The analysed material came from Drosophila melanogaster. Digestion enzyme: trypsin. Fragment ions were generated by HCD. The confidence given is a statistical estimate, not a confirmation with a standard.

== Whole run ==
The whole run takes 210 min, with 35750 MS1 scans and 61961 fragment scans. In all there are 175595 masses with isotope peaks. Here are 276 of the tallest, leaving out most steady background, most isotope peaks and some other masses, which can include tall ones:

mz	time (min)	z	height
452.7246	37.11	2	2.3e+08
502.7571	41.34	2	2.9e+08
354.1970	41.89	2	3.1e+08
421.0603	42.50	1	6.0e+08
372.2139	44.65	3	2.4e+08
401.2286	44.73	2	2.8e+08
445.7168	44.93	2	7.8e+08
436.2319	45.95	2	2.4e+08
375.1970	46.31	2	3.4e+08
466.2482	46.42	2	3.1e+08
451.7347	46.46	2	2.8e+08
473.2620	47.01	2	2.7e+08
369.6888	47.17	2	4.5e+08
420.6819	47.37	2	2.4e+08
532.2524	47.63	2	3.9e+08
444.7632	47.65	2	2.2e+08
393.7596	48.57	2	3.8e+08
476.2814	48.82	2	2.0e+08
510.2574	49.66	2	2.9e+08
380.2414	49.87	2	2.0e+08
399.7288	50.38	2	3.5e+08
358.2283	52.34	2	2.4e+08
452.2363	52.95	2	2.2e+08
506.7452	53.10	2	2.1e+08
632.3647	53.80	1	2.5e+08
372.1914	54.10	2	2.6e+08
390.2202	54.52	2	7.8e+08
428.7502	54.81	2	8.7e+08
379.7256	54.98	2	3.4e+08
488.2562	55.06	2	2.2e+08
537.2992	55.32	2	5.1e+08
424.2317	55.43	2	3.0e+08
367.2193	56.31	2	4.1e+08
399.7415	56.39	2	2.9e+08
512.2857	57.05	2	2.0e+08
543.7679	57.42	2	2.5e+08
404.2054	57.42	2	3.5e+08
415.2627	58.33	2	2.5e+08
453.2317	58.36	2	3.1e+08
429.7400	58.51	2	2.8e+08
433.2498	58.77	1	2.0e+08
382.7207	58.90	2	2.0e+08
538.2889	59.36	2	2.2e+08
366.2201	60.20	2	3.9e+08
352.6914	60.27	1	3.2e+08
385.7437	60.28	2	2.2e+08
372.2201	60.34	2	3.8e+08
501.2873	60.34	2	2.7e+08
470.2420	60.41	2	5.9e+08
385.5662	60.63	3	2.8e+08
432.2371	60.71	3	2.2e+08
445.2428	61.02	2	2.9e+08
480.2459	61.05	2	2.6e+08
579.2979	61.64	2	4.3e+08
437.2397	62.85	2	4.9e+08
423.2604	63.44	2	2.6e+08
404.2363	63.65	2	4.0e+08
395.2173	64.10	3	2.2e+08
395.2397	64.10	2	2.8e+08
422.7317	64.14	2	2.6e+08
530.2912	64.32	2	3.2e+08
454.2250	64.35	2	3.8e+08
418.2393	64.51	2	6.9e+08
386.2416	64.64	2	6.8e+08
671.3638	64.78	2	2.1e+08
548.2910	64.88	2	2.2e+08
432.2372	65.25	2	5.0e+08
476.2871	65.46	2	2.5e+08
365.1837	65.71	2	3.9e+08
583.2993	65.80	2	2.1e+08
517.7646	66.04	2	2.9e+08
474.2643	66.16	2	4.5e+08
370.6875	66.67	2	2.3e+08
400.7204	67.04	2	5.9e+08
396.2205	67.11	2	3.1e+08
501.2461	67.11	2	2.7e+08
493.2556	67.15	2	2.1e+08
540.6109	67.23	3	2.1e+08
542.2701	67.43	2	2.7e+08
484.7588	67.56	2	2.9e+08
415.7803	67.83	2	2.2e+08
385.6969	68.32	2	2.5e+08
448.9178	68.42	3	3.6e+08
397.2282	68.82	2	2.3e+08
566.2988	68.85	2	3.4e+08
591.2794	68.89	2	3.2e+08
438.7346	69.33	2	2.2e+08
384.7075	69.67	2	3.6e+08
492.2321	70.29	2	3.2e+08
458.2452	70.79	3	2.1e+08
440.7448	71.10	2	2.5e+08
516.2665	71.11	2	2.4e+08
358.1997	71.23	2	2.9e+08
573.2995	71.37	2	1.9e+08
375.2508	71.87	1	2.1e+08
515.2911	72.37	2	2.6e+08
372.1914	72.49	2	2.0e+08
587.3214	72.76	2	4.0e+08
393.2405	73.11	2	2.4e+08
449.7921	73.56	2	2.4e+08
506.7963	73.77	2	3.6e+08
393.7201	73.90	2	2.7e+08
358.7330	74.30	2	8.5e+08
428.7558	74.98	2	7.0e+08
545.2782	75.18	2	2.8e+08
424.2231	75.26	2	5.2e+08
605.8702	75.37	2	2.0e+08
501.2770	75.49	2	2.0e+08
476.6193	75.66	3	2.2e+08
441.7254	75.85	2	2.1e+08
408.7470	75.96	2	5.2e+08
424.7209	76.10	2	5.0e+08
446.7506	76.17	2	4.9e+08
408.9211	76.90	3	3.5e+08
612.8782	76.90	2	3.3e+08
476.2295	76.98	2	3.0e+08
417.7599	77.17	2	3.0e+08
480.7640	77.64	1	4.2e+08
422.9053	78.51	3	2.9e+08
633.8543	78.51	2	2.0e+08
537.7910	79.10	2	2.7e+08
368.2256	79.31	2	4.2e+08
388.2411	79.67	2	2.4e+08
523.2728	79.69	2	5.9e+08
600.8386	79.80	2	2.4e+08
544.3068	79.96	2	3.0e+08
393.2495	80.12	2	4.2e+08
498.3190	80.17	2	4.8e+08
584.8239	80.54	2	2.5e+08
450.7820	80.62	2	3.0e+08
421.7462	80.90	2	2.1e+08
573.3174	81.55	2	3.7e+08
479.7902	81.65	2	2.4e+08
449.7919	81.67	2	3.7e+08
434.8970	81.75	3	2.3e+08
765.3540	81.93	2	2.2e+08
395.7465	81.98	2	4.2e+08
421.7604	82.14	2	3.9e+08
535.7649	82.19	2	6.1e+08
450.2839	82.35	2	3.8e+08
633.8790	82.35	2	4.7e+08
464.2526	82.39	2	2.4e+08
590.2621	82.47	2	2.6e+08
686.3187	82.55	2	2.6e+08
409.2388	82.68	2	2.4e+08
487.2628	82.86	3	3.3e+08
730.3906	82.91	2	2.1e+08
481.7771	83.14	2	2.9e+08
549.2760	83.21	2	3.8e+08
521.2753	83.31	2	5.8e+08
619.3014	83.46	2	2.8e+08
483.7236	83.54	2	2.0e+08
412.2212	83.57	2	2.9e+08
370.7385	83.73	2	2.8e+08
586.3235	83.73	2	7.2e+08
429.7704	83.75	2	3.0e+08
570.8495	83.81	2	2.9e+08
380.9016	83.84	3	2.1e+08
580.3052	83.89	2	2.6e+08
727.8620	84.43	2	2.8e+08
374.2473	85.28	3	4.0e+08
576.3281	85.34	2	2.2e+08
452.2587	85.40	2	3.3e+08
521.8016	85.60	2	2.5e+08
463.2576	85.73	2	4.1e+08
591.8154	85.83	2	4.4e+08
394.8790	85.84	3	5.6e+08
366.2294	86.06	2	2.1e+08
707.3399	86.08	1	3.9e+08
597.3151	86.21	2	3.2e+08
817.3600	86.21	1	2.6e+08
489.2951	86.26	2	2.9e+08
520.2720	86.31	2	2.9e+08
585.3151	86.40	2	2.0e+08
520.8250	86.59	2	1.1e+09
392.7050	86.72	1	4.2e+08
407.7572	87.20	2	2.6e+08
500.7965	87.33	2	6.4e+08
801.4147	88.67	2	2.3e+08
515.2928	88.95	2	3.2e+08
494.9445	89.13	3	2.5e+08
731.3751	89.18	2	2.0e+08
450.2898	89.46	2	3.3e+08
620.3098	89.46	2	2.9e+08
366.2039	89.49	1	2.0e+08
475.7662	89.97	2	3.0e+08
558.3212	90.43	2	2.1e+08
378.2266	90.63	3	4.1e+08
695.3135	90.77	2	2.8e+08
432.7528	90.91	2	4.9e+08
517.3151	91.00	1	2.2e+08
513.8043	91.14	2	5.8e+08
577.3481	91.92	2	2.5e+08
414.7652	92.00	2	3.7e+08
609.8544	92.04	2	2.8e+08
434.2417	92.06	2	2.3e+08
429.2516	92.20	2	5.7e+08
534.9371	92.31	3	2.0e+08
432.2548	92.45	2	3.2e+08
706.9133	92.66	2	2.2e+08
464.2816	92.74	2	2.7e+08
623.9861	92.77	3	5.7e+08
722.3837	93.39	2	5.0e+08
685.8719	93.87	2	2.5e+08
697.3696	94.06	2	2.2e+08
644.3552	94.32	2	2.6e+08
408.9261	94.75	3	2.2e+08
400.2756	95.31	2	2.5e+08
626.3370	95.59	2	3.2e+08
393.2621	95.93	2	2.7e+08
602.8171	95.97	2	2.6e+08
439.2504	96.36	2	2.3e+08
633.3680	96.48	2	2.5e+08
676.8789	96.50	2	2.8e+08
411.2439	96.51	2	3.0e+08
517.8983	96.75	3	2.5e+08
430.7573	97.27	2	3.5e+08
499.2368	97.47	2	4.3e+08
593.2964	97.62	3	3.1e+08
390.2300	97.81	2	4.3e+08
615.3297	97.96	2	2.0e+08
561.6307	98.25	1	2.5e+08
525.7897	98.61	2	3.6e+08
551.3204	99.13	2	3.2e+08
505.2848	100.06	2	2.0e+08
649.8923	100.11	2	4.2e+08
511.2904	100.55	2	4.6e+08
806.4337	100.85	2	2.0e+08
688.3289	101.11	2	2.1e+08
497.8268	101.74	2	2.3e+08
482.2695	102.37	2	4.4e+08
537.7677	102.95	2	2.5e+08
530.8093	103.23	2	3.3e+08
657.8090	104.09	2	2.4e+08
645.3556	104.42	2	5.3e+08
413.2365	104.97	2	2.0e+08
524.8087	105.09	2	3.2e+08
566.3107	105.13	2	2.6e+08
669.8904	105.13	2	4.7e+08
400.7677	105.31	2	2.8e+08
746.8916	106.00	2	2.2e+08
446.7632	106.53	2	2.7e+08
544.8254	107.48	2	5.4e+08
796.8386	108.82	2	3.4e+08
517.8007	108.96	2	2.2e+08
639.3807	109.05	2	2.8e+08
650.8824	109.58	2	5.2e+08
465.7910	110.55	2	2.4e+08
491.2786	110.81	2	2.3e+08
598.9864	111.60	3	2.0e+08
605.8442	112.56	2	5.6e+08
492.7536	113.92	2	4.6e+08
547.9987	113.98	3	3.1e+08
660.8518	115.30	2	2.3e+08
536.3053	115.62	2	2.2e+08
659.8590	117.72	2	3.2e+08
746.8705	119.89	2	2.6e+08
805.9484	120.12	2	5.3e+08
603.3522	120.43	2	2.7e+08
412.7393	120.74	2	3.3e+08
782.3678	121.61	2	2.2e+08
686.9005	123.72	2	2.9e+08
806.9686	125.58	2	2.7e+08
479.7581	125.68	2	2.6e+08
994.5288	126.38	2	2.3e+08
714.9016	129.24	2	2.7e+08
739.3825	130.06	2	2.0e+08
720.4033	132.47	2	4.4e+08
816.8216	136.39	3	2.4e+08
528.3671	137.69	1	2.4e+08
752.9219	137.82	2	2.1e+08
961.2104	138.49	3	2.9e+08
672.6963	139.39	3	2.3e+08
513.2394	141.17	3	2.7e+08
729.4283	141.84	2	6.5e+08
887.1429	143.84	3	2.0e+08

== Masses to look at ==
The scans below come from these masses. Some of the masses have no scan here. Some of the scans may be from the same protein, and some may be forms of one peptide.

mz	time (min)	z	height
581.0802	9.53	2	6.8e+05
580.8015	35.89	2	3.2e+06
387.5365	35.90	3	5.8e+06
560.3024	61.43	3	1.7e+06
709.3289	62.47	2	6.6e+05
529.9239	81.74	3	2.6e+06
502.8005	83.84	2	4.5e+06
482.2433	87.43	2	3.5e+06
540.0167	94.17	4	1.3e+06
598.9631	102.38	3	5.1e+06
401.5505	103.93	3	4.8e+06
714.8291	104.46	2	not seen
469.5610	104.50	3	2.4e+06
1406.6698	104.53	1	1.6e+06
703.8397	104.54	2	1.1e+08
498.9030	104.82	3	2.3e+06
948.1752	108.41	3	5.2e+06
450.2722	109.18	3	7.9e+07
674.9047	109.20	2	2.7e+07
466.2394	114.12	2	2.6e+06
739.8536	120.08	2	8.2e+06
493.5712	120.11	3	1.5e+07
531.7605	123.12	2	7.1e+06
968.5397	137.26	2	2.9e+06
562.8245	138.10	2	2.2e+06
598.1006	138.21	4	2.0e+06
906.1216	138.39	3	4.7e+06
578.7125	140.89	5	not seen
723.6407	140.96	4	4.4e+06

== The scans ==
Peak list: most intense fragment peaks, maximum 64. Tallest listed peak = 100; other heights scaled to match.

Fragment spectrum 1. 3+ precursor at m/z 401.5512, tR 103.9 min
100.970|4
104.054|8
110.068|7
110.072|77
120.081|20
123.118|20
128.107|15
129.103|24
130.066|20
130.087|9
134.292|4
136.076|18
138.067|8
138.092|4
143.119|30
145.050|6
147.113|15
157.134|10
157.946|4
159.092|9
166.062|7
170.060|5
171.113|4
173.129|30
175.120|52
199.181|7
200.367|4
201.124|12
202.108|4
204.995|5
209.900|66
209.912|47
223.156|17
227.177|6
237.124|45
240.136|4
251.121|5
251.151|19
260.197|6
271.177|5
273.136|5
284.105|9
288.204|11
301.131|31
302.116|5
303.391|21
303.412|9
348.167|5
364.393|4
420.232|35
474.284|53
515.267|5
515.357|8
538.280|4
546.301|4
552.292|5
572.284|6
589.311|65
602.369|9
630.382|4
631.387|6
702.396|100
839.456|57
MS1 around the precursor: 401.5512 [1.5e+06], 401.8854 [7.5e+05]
Assignments:
175.12,y1+
288.20,y2+
474.28,y3+
589.31,y4+
702.40,y5+
839.46,y6+
420.23,y6++
552.29,y8++
201.12,b2+
271.18,y2-NH3+
572.28,y4-NH3+
173.13,a2+
223.16,HL-CO internal
251.15,HL internal
273.14,YH-CO internal
301.13,YH internal
302.12,DW internal
515.27,TYHL internal
110.07,imm(H)
136.08,imm(Y)
159.09,imm(W)
Top hit: VTYHLDWIR - 99%
Protein: Jonah 25Biii (Jon25Biii, Q9VMX9)

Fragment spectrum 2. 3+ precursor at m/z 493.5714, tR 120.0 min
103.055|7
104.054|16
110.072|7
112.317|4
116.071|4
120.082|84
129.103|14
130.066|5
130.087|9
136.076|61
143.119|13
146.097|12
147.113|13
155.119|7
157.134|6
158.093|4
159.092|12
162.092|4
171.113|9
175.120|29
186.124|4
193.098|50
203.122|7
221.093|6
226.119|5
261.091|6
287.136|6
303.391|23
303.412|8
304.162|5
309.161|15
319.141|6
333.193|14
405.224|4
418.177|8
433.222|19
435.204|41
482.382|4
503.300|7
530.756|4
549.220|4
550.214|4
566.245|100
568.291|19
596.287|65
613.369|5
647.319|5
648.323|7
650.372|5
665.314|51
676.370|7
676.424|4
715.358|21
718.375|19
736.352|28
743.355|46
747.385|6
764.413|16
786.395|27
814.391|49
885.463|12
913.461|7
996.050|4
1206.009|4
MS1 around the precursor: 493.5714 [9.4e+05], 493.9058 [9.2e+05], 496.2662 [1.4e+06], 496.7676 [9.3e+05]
Assignments:
175.12,y1+
304.16,y2+
435.20,y3+
566.25,y4+
665.31,y5+
736.35,y6+
433.22,b3+
596.29,b4+
743.36,b5+
814.39,b6+
913.46,b7+
158.09,y1-NH3+
287.14,y2-NH3+
418.18,y3-NH3+
549.22,y4-NH3+
405.22,a3+
568.29,a4+
715.36,a5+
786.40,a6+
885.46,a7+
143.12,AV-CO internal
171.11,AV internal
261.09,ME internal
104.05,imm(M)
120.08,imm(F)
136.08,imm(Y)
Top hit: REFYFAVMMER - 99%
Protein: Succinate--CoA ligase [ADP-forming] subunit beta, mitochondrial (ScsbetaA, Q9VHJ8)

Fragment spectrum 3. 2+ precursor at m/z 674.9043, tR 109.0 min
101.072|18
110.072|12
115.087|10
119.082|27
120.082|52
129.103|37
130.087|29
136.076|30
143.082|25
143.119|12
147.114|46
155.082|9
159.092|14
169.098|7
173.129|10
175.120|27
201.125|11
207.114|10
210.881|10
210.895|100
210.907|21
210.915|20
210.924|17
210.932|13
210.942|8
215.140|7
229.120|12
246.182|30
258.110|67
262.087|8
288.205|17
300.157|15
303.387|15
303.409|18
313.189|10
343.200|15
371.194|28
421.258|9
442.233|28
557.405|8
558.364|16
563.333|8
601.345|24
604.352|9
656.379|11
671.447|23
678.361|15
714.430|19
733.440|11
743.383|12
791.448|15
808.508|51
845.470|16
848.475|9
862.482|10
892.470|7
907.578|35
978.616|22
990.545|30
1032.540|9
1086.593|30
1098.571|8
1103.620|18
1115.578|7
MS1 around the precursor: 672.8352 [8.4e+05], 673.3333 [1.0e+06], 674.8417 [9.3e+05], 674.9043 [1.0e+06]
Assignments:
147.11,y1+
246.18,y2+
558.36,y5+
671.45,y6+
808.51,y7+
907.58,y8+
978.62,y9+
143.08,b2+
258.11,b3+
371.19,b4+
442.23,b5+
678.36,b7+
791.45,b8+
862.48,b9+
990.55,b10+
1103.62,b11+
129.10,y1-H2O+
130.09,y1-NH3+
1086.59,b11-NH3+
115.09,a2+
343.20,a4+
201.13,DL-CO internal
229.12,DL internal
300.16,ADL internal
313.19,LAQ internal
421.26,LAVH internal
101.07,imm(Q)
110.07,imm(H)
Top hit: AADLAVHLAQIVK - 99%
Protein: Succinate--CoA ligase [ADP-forming] subunit beta, mitochondrial (ScsbetaA, Q9VHJ8)

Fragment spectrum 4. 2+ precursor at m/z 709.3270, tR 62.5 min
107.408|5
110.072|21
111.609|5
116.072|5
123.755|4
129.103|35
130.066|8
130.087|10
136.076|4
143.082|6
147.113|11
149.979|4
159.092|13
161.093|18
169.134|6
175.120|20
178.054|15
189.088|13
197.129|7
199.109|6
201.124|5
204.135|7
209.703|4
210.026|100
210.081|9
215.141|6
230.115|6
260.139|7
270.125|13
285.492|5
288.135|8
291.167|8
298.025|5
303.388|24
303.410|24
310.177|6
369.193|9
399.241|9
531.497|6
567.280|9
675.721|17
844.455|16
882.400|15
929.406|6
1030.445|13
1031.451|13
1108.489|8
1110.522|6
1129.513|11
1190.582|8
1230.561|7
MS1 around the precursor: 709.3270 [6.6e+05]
Assignments:
147.11,y1+
204.14,y2+
929.41,y9+
1030.45,y10+
1129.51,y11+
1230.56,y12+
288.14,b2+
129.10,y1-H2O+
130.09,y1-NH3+
270.13,b2-H2O+
369.19,b3-H2O+
260.14,a2+
110.07,imm(H)
159.09,imm(W)
1031.45,y10+ 13C
Top hit: WTVTTDADHGEGK as its M+1 isotope - 99%
Protein: Complex I intermediate-associated protein 30, mitochondrial (NdufAF1, Q9VAI1)

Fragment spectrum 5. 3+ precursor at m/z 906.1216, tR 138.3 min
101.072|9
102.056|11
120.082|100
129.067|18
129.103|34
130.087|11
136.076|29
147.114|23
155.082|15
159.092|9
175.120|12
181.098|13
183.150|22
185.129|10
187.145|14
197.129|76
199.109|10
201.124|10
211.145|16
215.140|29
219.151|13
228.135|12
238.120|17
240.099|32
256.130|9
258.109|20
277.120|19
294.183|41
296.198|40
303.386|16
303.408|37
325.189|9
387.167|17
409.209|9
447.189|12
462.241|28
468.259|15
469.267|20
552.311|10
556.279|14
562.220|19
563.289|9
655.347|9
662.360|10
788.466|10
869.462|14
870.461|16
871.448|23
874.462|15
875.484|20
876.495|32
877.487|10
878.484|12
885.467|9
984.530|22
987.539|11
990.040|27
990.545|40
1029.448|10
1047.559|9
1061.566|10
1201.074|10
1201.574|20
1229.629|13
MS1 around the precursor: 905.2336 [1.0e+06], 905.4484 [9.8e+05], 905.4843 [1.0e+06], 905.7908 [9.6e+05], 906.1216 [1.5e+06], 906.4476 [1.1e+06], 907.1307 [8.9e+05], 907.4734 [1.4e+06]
Assignments:
147.11,y1+
294.18,y2+
409.21,y3+
556.28,y4+
655.35,y5+
990.04,y17++
1047.56,y18++
258.11,b2+
129.10,y1-H2O+
130.09,y1-NH3+
240.10,b2-H2O+
387.17,b3-H2O+
102.06,a1+
101.07,imm(Q)
120.08,imm(F)
990.55,y17++ 13C
Top hit: EQFESDPILVFRPGETDVVFDFK as its M+2 isotope - 90%
Protein: Complex I intermediate-associated protein 30, mitochondrial (NdufAF1, Q9VAI1)

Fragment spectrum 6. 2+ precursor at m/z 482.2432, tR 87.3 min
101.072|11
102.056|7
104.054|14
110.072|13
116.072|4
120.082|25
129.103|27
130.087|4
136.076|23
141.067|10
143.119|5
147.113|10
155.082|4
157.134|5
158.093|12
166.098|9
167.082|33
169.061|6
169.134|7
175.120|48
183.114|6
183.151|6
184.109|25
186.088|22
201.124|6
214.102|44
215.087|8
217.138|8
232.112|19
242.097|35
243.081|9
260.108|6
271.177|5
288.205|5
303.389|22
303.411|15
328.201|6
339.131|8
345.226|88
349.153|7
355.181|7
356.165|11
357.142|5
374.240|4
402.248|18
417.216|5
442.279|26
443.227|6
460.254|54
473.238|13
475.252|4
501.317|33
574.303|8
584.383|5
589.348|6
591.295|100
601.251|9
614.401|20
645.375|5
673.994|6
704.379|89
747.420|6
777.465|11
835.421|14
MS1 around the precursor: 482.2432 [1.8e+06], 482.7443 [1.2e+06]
Assignments:
175.12,y1+
288.21,y2+
345.23,y3+
460.25,y4+
591.30,y5+
704.38,y6+
835.42,y7+
260.11,b2+
158.09,y1-NH3+
271.18,y2-NH3+
328.20,y3-NH3+
443.23,y4-NH3+
242.10,b2-H2O+
243.08,b2-NH3+
355.18,b3-H2O+
356.17,b3-NH3+
601.25,b5-H2O+
101.07,a1+
232.11,a2+
473.24,parent-H2O++
104.05,imm(M)
Top hit: QMIMDGLR - 99%
Protein: Complex I intermediate-associated protein 30, mitochondrial (NdufAF1, Q9VAI1)

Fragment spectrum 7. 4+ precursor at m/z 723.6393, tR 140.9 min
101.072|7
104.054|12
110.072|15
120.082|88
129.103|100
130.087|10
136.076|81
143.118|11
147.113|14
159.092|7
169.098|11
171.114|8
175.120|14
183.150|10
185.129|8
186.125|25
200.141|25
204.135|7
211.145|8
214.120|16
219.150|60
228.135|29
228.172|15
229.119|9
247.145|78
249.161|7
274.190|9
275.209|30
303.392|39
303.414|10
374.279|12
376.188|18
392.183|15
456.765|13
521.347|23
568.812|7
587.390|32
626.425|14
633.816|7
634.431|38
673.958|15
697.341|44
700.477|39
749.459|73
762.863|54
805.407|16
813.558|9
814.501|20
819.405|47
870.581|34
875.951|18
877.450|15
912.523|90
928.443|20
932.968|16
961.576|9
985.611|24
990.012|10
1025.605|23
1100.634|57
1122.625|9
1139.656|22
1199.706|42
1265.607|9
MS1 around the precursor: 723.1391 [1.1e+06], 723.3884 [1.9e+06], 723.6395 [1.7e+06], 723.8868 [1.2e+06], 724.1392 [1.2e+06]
Assignments:
147.11,y1+
275.21,y2+
374.28,y3+
521.35,y4+
634.43,y5+
749.46,y6+
912.52,y7+
456.77,y7++
1025.61,y8+
1139.66,y9+
228.17,b2+
928.44,b10+
697.34,b14++
762.86,b15++
819.41,b16++
875.95,b17++
932.97,b18++
129.10,y1-H2O+
130.09,y1-NH3+
1122.63,y9-NH3+
211.15,b2-NH3+
219.15,b5-H2O++
143.12,GL-CO internal
171.11,GL internal
200.14,VQ-CO internal
228.14,VQ internal
229.12,DL internal
247.15,FV internal
376.19,DLF internal
392.18,LYD internal
101.07,imm(Q)
104.05,imm(M)
110.07,imm(H)
120.08,imm(F)
136.08,imm(Y)
Top hit: KVGLGGDGEDTHVQMLLNLYDLFVKK as its M+2 isotope - 99%
Protein: Succinate--CoA ligase [ADP-forming] subunit beta, mitochondrial (ScsbetaA, Q9VHJ8)

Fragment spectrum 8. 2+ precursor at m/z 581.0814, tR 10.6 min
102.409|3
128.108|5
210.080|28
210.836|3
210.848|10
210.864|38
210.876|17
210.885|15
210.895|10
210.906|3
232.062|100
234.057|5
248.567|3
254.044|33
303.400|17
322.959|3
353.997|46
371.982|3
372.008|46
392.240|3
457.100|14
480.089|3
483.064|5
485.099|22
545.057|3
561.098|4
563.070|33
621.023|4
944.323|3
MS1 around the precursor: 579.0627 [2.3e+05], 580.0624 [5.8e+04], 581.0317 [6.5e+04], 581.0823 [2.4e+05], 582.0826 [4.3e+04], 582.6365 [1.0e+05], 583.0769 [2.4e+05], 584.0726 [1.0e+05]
Assignments: no ion series assigned
Top hit: no reliable match

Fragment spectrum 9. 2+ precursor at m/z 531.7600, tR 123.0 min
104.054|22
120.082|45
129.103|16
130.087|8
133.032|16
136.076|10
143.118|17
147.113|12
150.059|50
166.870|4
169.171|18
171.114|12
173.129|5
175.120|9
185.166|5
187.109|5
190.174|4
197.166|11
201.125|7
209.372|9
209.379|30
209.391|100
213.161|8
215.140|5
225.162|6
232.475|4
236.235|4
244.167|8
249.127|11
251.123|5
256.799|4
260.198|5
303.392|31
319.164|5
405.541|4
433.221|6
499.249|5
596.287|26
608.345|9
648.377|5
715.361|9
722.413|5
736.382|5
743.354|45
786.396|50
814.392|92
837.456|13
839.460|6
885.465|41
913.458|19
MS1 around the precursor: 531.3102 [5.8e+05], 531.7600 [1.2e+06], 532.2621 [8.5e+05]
Relative to scan 2, the neutral mass is about 416.19 Da lighter. Recurring here: scan 2's b3+, b4+, b5+, b6+ and b7+. Shifted by that mass: that scan's y4+ to 150.06 (y1+ here), y5+ to 249.13 (y2+ here).
Assignments:
150.06,y1+
249.13,y2+
433.22,b3+
596.29,b4+
743.35,b5+
814.39,b6+
913.46,b7+
715.36,a5+
786.40,a6+
885.47,a7+
104.05,imm(M)
120.08,imm(F)
136.08,imm(Y)
Top hit: REFYFAVM - 98%
Protein: Succinate--CoA ligase [ADP-forming] subunit beta, mitochondrial (ScsbetaA, Q9VHJ8)

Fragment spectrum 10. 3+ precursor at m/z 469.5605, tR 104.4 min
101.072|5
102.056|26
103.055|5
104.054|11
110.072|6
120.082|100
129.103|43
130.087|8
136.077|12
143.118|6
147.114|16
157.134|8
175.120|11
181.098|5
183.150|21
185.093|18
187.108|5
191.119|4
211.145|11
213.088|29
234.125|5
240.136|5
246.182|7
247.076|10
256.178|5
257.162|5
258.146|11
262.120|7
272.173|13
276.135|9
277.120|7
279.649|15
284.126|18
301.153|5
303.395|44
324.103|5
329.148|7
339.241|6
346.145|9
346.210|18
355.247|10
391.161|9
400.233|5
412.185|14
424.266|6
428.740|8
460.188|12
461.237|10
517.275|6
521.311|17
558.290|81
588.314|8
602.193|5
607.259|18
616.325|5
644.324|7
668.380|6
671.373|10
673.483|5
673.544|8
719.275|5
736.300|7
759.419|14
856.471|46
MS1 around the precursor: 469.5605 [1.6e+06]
Assignments:
147.11,y1+
346.21,y3+
461.24,y4+
558.29,y5+
279.65,y5++
671.37,y6+
247.08,b2+
346.15,b3+
460.19,b4+
607.26,b5+
736.30,b6+
129.10,y1-H2O+
130.09,y1-NH3+
257.16,y2-H2O+
258.15,y2-NH3+
719.28,b6-NH3+
284.13,PDA internal
329.15,DVN internal
391.16,NFE internal
412.19,PDAQ internal
101.07,imm(Q)
102.06,imm(E)
104.05,imm(M)
120.08,imm(F)
Top hit: MDVNFEIPDAQK - 99%
Protein: Succinate--CoA ligase [ADP-forming] subunit beta, mitochondrial (ScsbetaA, Q9VHJ8)

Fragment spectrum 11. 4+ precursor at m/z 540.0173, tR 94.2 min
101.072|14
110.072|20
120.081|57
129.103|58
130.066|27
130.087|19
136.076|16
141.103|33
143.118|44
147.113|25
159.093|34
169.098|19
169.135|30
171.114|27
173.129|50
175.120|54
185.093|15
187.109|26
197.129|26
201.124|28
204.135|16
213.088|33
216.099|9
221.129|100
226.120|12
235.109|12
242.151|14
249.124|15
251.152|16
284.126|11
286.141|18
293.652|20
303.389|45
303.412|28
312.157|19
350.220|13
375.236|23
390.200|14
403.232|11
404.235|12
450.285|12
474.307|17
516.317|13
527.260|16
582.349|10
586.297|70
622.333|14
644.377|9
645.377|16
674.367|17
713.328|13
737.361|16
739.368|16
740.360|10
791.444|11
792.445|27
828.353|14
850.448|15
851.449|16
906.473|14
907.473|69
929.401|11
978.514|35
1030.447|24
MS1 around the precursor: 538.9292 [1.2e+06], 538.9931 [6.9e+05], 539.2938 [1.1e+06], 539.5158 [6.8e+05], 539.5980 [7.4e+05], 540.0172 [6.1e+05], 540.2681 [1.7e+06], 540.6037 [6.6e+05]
Assignments:
147.11,y1+
204.14,y2+
390.20,y4+
527.26,y5+
713.33,y7+
828.35,y8+
929.40,y9+
1030.45,y10+
169.10,b2+
284.13,b3+
129.10,y1-H2O+
130.09,y1-NH3+
187.11,y2-NH3+
907.47,b8-H2O+
141.10,a2+
312.16,PDV internal
110.07,imm(H)
159.09,imm(W)
Top hit: APDVLDKWTVTTDADHGEGK as its M+2 isotope - 99%
Protein: Complex I intermediate-associated protein 30, mitochondrial (NdufAF1, Q9VAI1)

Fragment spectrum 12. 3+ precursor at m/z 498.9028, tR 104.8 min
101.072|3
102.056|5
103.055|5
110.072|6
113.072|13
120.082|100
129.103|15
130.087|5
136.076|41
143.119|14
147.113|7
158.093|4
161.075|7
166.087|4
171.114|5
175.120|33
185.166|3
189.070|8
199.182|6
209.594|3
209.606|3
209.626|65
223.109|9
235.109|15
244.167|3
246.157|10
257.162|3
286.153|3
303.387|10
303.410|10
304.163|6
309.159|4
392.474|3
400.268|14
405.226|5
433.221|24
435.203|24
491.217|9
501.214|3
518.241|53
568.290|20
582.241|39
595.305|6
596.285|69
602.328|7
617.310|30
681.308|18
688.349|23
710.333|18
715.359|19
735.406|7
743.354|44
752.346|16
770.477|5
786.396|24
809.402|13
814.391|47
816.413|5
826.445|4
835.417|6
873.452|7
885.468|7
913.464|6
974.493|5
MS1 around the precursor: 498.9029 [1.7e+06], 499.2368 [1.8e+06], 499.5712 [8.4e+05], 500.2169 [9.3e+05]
Against scan 2, this peptide measures about 15.99 Da heavier. Recurring here: that scan's b3+, b4+, b5+, b6+, b7+, y1+, y2+ and y3+. Shifted by that mass: that scan's y4+ to 582.24, y5+ to 681.31, y6+ to 752.35.
Assignments:
175.12,y1+
304.16,y2+
435.20,y3+
582.24,y4+
681.31,y5+
752.35,y6+
286.15,b2+
433.22,b3+
596.29,b4+
743.35,b5+
814.39,b6+
913.46,b7+
158.09,y1-NH3+
209.59,y3-NH3++
518.24,y4-CH4SO+
617.31,y5-CH4SO+
688.35,y6-CH4SO+
835.42,y7-CH4SO+
405.23,a3+
568.29,a4+
715.36,a5+
786.40,a6+
885.47,a7+
143.12,AV-CO internal
171.11,AV internal
102.06,imm(E)
120.08,imm(F)
136.08,imm(Y)
Top hit: REFYFAVM[Oxidation]MER - 95%
Protein: Succinate--CoA ligase [ADP-forming] subunit beta, mitochondrial (ScsbetaA, Q9VHJ8)

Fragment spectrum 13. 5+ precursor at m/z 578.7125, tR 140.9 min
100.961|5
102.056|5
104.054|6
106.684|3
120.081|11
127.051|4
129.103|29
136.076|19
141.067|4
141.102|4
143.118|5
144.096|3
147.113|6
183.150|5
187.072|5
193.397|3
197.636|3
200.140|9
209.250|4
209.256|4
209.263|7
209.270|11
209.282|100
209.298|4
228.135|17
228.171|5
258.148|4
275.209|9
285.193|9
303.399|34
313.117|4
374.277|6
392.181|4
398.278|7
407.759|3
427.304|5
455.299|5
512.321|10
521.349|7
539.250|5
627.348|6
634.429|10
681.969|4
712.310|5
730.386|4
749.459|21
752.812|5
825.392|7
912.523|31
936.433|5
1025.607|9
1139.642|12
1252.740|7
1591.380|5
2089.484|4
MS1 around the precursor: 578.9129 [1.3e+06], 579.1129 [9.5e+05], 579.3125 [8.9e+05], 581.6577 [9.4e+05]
Assignments:
147.11,y1+
275.21,y2+
374.28,y3+
521.35,y4+
634.43,y5+
749.46,y6+
912.52,y7+
1025.61,y8+
1139.64,y9+
1252.74,y10+
228.17,b2+
285.19,b3+
398.28,b4+
455.30,b5+
512.32,b6+
627.35,b7+
129.10,y1-H2O+
427.30,a5+
228.14,GLG internal
392.18,LYD internal
539.25,YDLF internal
102.06,imm(E)
104.05,imm(M)
120.08,imm(F)
136.08,imm(Y)
Top hit: KVGLGGDGEDTHVQMLLNLYDLFVKK - 99%
Protein: Succinate--CoA ligase [ADP-forming] subunit beta, mitochondrial (ScsbetaA, Q9VHJ8)

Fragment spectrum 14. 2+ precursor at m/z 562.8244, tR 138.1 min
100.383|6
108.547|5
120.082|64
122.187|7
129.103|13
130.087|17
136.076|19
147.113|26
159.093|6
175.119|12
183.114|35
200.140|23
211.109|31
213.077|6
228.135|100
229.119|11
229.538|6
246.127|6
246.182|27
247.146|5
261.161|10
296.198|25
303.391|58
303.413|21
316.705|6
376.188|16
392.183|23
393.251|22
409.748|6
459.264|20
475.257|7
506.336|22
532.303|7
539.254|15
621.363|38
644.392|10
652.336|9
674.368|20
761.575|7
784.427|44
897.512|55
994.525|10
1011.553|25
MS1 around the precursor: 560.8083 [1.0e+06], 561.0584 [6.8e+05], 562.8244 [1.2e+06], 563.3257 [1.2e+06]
Assignments:
147.11,y1+
246.18,y2+
393.25,y3+
506.34,y4+
621.36,y5+
784.43,y6+
897.51,y7+
1011.55,y8+
228.14,b2+
129.10,y1-H2O+
130.09,y1-NH3+
994.53,y8-NH3+
211.11,b2-NH3+
200.14,a2+
229.12,DL internal
247.15,FV internal
261.16,LF internal
376.19,DLF internal
392.18,LYD internal
475.26,DLFV internal
539.25,YDLF internal
120.08,imm(F)
136.08,imm(Y)
Top hit: LNLYDLFVK - 99%
Protein: Succinate--CoA ligase [ADP-forming] subunit beta, mitochondrial (ScsbetaA, Q9VHJ8)

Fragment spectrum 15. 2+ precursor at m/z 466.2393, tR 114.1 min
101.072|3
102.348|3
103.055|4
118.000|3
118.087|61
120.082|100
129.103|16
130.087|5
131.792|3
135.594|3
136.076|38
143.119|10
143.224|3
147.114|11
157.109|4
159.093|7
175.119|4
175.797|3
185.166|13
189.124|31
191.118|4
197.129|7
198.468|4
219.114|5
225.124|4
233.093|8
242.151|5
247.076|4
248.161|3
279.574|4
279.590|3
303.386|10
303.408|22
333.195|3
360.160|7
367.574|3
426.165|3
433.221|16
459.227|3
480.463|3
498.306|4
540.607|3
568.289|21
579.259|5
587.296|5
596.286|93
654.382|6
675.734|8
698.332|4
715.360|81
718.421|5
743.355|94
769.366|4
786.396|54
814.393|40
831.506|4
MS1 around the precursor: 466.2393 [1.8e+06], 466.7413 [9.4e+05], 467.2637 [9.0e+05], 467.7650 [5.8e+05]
Relative to scan 9, the neutral mass is about 131.04 Da lighter. The peaks in common include that scan's b3+, b4+, b5+ and b6+. Moved by the same mass: scan 9's y2+ to 118.09 (y1+ here).
Assignments:
118.09,y1+
189.12,y2+
433.22,b3+
596.29,b4+
743.36,b5+
814.39,b6+
579.26,b4-NH3+
568.29,a4+
715.36,a5+
786.40,a6+
191.12,FA-CO internal
219.11,FA internal
120.08,imm(F)
136.08,imm(Y)
Top hit: REFYFAV - 85%
Protein: Succinate--CoA ligase [ADP-forming] subunit beta, mitochondrial (ScsbetaA, Q9VHJ8)

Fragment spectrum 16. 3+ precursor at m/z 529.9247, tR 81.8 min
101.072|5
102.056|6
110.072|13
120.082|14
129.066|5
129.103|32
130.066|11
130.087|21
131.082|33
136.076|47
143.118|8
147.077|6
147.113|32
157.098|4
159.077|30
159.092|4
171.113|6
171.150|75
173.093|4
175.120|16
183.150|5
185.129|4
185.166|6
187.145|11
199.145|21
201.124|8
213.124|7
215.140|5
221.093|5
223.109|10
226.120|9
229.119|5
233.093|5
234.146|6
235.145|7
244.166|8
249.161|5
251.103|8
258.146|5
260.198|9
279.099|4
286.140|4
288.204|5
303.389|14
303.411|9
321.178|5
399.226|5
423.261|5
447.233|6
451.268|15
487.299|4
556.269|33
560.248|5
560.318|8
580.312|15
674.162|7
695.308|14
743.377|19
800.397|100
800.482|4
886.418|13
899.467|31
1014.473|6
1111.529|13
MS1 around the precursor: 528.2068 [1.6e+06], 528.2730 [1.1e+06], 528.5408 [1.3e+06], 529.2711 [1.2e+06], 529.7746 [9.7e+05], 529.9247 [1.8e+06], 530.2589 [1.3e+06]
Assignments:
147.11,y1+
234.15,y2+
321.18,y3+
886.42,y8+
1014.47,y9+
1111.53,y10+
556.27,y10++
695.31,y12++
199.15,b2+
129.10,y1-H2O+
130.09,y1-NH3+
171.15,a2+
101.07,imm(Q)
102.06,imm(E)
136.08,imm(Y)
Top hit: VVYDPQTAEELSSK + a sodium ion in place of a proton (+21.982 Da) (site open) - 90%
Protein: Succinate--CoA ligase [ADP-forming] subunit beta, mitochondrial (ScsbetaA, Q9VHJ8)

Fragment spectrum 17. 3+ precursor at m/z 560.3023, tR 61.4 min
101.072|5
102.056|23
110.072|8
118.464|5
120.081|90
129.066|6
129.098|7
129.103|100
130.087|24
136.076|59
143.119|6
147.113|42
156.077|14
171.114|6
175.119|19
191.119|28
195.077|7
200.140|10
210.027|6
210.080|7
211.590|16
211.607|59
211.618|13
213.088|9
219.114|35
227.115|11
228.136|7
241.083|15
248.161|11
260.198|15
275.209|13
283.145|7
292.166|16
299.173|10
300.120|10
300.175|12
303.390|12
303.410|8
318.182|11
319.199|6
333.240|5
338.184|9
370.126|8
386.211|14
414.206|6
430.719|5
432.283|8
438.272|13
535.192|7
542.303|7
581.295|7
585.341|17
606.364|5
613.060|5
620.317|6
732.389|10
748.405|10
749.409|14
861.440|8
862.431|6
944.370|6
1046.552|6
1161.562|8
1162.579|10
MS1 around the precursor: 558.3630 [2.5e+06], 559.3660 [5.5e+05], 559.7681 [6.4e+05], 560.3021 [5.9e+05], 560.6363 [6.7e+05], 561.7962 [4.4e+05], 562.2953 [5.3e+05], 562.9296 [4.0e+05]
Assignments:
147.11,y1+
248.16,y2+
319.20,y3+
432.28,y4+
732.39,y7+
861.44,y8+
1046.55,y10+
581.30,y11++
219.11,b2+
318.18,b3+
129.10,y1-H2O+
130.09,y1-NH3+
300.18,b3-H2O+
191.12,a2+
102.06,imm(E)
120.08,imm(F)
Top hit: FAVAKN[Deamidated]GKEANDIATK as its M+1 isotope - 90%
Protein: Succinate--CoA ligase [ADP-forming] subunit beta, mitochondrial (ScsbetaA, Q9VHJ8)

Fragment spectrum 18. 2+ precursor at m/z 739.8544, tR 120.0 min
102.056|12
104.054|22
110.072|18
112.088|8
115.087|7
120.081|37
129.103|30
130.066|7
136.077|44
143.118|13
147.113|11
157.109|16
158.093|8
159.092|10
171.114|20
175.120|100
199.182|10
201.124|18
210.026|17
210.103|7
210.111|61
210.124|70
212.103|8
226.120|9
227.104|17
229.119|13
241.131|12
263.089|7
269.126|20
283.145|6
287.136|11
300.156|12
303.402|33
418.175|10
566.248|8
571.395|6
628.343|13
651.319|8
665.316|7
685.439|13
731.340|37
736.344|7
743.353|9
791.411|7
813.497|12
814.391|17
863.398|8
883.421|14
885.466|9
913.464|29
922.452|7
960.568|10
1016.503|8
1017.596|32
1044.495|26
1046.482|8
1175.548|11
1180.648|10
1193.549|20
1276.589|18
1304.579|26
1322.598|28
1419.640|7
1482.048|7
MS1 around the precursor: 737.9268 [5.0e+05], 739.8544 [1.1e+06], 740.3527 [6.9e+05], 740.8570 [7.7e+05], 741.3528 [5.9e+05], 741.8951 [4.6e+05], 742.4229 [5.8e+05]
Same neutral mass as scan 2, at another charge and at about the same time. Shared peaks include scan 2's b5+, b6+, b7+, y1+, y4+, y5+ and y6+.
Assignments:
175.12,y1+
566.25,y4+
665.32,y5+
736.34,y6+
883.42,y7+
1046.48,y8+
1193.55,y9+
1322.60,y10+
743.35,b5+
814.39,b6+
913.46,b7+
1044.50,b8+
1175.55,b9+
1304.58,b10+
157.11,y1-H2O+
158.09,y1-NH3+
287.14,y2-NH3+
418.18,y3-NH3+
269.13,b2-NH3+
885.47,a7+
1016.50,a8+
1276.59,a10+
731.34,parent-NH3++
143.12,AV-CO internal
171.11,AV internal
263.09,MM internal
102.06,imm(E)
104.05,imm(M)
112.09,imm(R-NH3)
120.08,imm(F)
136.08,imm(Y)
Top hit: REFYFAVMMER - 99%
Protein: Succinate--CoA ligase [ADP-forming] subunit beta, mitochondrial (ScsbetaA, Q9VHJ8)

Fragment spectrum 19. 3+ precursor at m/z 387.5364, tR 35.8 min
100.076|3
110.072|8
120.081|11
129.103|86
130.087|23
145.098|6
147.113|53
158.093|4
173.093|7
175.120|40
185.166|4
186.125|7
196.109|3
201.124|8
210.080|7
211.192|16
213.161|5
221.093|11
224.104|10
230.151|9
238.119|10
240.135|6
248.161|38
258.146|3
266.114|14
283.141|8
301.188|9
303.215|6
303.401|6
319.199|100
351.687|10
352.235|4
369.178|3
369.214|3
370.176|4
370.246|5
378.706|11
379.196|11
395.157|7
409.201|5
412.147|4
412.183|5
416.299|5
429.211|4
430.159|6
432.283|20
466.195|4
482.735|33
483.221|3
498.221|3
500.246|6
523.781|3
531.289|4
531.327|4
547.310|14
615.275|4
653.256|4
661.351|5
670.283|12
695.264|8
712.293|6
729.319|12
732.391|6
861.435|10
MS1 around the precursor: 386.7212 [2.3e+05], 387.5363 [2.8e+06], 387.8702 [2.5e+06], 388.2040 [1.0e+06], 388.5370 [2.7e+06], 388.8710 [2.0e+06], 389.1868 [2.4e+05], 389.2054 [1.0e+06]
Assignments:
147.11,y1+
248.16,y2+
319.20,y3+
432.28,y4+
547.31,y5+
661.35,y6+
732.39,y7+
861.44,y8+
523.78,y10++
429.21,b4+
500.25,b5+
729.32,b7+
129.10,y1-H2O+
130.09,y1-NH3+
230.15,y2-H2O+
301.19,y3-H2O+
283.14,b3-NH3+
412.18,b4-NH3+
483.22,b5-NH3+
712.29,b7-NH3+
145.10,AT-CO internal
173.09,AT internal
186.13,GK internal
240.14,KE-H2O internal
258.15,KE internal
430.16,EAND internal
Top hit: NGKEANDIATK - 99%
Protein: Succinate--CoA ligase [ADP-forming] subunit beta, mitochondrial (ScsbetaA, Q9VHJ8)

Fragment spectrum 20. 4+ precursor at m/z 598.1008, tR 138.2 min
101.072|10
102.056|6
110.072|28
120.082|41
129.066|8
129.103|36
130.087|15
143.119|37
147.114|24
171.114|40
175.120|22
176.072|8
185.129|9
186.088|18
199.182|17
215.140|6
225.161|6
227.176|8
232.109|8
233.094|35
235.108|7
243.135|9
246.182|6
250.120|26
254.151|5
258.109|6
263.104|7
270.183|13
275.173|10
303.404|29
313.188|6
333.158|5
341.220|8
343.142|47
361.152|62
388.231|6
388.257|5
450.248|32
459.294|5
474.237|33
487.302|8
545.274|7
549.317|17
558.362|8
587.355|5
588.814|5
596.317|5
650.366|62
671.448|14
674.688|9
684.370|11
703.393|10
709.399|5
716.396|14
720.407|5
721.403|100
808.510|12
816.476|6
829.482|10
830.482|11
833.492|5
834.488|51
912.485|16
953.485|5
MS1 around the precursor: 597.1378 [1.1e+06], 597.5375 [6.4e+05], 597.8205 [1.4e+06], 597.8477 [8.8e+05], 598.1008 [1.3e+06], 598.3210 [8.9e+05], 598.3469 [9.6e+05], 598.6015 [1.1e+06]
Assignments:
147.11,y1+
246.18,y2+
558.36,y5+
671.45,y6+
808.51,y7+
721.40,y20+++
227.18,b2+
684.37,b6+
912.49,b8+
129.10,y1-H2O+
130.09,y1-NH3+
199.18,a2+
258.11,AAD internal
313.19,LAQ internal
341.22,QIV internal
450.25,HLAQ internal
101.07,imm(Q)
110.07,imm(H)
Top hit: ILARDDLDKAADLAVHLAQIVK as its M+1 isotope - 90%
Protein: Succinate--CoA ligase [ADP-forming] subunit beta, mitochondrial (ScsbetaA, Q9VHJ8)

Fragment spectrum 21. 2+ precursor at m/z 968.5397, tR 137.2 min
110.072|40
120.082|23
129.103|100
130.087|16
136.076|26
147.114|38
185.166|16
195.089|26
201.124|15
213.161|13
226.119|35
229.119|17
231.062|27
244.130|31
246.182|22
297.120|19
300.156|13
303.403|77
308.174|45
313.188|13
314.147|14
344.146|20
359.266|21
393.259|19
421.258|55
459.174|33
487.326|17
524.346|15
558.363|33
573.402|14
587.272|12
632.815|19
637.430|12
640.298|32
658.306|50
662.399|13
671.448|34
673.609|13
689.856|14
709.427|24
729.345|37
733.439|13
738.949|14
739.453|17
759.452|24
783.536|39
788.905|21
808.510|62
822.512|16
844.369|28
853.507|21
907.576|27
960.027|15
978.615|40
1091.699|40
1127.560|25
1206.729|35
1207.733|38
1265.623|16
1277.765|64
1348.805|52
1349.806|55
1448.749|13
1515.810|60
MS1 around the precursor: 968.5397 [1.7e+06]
Assignments:
147.11,y1+
246.18,y2+
359.27,y3+
487.33,y4+
558.36,y5+
671.45,y6+
808.51,y7+
907.58,y8+
978.62,y9+
1091.70,y10+
1206.73,y11+
1277.77,y12+
1348.81,y13+
738.95,y14++
231.06,b2+
344.15,b3+
459.17,b4+
587.27,b5+
658.31,b6+
729.35,b7+
844.37,b8+
1127.56,b11+
632.82,b12++
1448.75,b14+
788.91,b15++
129.10,y1-H2O+
130.09,y1-NH3+
640.30,b6-H2O+
185.17,IV-CO internal
201.12,DL-CO internal
213.16,IV internal
229.12,DL internal
244.13,DK internal
300.16,ADL internal
308.17,AVH internal
313.19,LAQ internal
421.26,LAVH internal
110.07,imm(H)
739.45,y14++ 13C
1207.73,y11+ 13C
1349.81,y13+ 13C
Top hit: DDLDKAADLAVHLAQIVK as its M+1 isotope - 99%
Protein: Succinate--CoA ligase [ADP-forming] subunit beta, mitochondrial (ScsbetaA, Q9VHJ8)

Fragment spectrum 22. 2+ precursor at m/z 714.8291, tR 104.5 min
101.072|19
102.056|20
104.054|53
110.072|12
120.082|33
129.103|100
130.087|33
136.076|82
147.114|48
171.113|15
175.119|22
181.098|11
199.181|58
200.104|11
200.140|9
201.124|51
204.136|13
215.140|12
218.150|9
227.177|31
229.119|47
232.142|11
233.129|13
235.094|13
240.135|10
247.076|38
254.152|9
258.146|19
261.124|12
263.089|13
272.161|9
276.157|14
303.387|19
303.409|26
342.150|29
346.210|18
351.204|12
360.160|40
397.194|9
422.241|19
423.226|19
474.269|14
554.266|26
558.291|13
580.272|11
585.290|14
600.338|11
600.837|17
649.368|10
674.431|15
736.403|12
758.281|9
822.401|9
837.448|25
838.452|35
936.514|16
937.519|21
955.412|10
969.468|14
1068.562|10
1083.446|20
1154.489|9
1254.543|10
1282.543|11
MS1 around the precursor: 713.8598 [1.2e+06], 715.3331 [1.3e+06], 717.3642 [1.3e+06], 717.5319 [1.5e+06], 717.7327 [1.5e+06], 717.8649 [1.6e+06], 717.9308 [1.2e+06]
Compared with scan 10, the neutral mass is about 21.98 Da heavier. Shared peaks include scan 10's b2+, y1+ and y3+. Shifted by that mass: scan 10's y5+ to 580.27.
Assignments:
147.11,y1+
346.21,y3+
580.27,y5+
822.40,y7+
969.47,y8+
247.08,b2+
1083.45,b9+
1154.49,b10+
1282.54,b11+
129.10,y1-H2O+
130.09,y1-NH3+
258.15,y2-NH3+
1254.54,a11+
101.07,imm(Q)
102.06,imm(E)
104.05,imm(M)
120.08,imm(F)
Top hit: MDVNFEIPDAQK, carrying a sodium ion in place of a proton (+21.982 Da) at an undetermined site - 90%
Protein: Succinate--CoA ligase [ADP-forming] subunit beta, mitochondrial (ScsbetaA, Q9VHJ8)

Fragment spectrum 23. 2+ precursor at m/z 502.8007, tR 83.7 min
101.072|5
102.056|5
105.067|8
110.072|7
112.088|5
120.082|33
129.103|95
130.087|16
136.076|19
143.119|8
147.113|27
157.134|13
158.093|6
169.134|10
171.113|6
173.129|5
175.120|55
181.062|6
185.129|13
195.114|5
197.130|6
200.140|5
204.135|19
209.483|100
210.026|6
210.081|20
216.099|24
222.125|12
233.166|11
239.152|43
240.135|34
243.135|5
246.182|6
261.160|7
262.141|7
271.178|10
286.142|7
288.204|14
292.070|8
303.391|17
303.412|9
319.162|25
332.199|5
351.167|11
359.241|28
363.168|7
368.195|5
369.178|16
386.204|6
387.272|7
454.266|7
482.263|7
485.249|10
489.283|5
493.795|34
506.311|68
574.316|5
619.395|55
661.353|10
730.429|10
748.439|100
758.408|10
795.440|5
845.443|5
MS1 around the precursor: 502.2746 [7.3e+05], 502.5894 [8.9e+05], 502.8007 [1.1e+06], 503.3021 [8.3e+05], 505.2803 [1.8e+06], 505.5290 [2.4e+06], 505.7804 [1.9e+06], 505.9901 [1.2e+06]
Assignments:
175.12,y1+
288.20,y2+
359.24,y3+
506.31,y4+
619.40,y5+
748.44,y6+
386.20,b3+
158.09,y1-NH3+
271.18,y2-NH3+
489.28,y4-NH3+
730.43,y6-H2O+
239.15,b2-H2O+
240.14,b2-NH3+
368.20,b3-H2O+
369.18,b3-NH3+
482.26,b4-NH3+
101.07,a1+
493.80,parent-H2O++
157.13,AL-CO internal
185.13,AL internal
233.17,LF-CO internal
243.14,EL internal
261.16,LF internal
332.20,LFA internal
102.06,imm(E)
112.09,imm(R-NH3)
120.08,imm(F)
Top hit: QKELFALR - 99%
Protein: Succinate--CoA ligase [ADP-forming] subunit beta, mitochondrial (ScsbetaA, Q9VHJ8)

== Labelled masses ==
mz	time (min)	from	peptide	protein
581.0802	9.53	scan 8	unassigned	-
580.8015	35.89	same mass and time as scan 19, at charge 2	NGKEANDIATK	ScsbetaA
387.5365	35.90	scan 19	NGKEANDIATK	ScsbetaA
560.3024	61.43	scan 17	FAVAKN[Deamidated]GKEANDIATK as its M+1 isotope	ScsbetaA
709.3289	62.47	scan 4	WTVTTDADHGEGK as its M+1 isotope	NdufAF1
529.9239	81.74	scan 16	VVYDPQTAEELSSK, carrying a sodium ion in place of a proton (+21.982 Da) at an undetermined site	ScsbetaA
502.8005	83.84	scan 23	QKELFALR	ScsbetaA
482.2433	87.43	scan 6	QMIMDGLR	NdufAF1
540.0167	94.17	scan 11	APDVLDKWTVTTDADHGEGK as its M+2 isotope	NdufAF1
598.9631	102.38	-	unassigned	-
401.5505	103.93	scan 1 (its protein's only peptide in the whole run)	VTYHLDWIR	Jon25Biii (rests on one peptide)
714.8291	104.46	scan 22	MDVNFEIPDAQK and a sodium ion in place of a proton (+21.982 Da), position not fixed by the fragments	ScsbetaA
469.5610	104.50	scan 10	MDVNFEIPDAQK	ScsbetaA
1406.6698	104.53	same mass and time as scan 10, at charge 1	MDVNFEIPDAQK	ScsbetaA
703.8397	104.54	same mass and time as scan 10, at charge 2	MDVNFEIPDAQK	ScsbetaA
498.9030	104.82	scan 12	REFYFAVM[Oxidation]MER	ScsbetaA
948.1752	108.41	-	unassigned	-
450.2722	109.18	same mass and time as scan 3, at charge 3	AADLAVHLAQIVK	ScsbetaA
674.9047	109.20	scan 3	AADLAVHLAQIVK	ScsbetaA
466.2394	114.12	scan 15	REFYFAV	ScsbetaA
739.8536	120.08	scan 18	REFYFAVMMER	ScsbetaA
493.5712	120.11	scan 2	REFYFAVMMER	ScsbetaA
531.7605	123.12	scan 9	REFYFAVM	ScsbetaA
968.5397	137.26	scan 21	DDLDKAADLAVHLAQIVK as its M+1 isotope	ScsbetaA
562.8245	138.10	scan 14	LNLYDLFVK	ScsbetaA
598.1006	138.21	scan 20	ILARDDLDKAADLAVHLAQIVK as its M+1 isotope	ScsbetaA
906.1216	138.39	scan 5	EQFESDPILVFRPGETDVVFDFK as its M+2 isotope	NdufAF1
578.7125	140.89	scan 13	KVGLGGDGEDTHVQMLLNLYDLFVKK	ScsbetaA
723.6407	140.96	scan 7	KVGLGGDGEDTHVQMLLNLYDLFVKK as its M+2 isotope	ScsbetaA

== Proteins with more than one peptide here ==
- Scans 2, 3, 7, 9, 10, 12, 13, 14, 15, 16, 17, 18, 19, 20, 21, 22 and 23: 13 peptides of Succinate--CoA ligase [ADP-forming] subunit beta, mitochondrial (ScsbetaA, Q9VHJ8). These scans cover residues 59-74, 106-119, 150-160, 210-235, 270-277, 412-433 and 440-451 of its 502 residues.
- Scans 4, 5, 6 and 11: 4 peptides of Complex I intermediate-associated protein 30, mitochondrial (NdufAF1, Q9VAI1). These scans cover residues 51-58 and 73-115 of its 296 residues.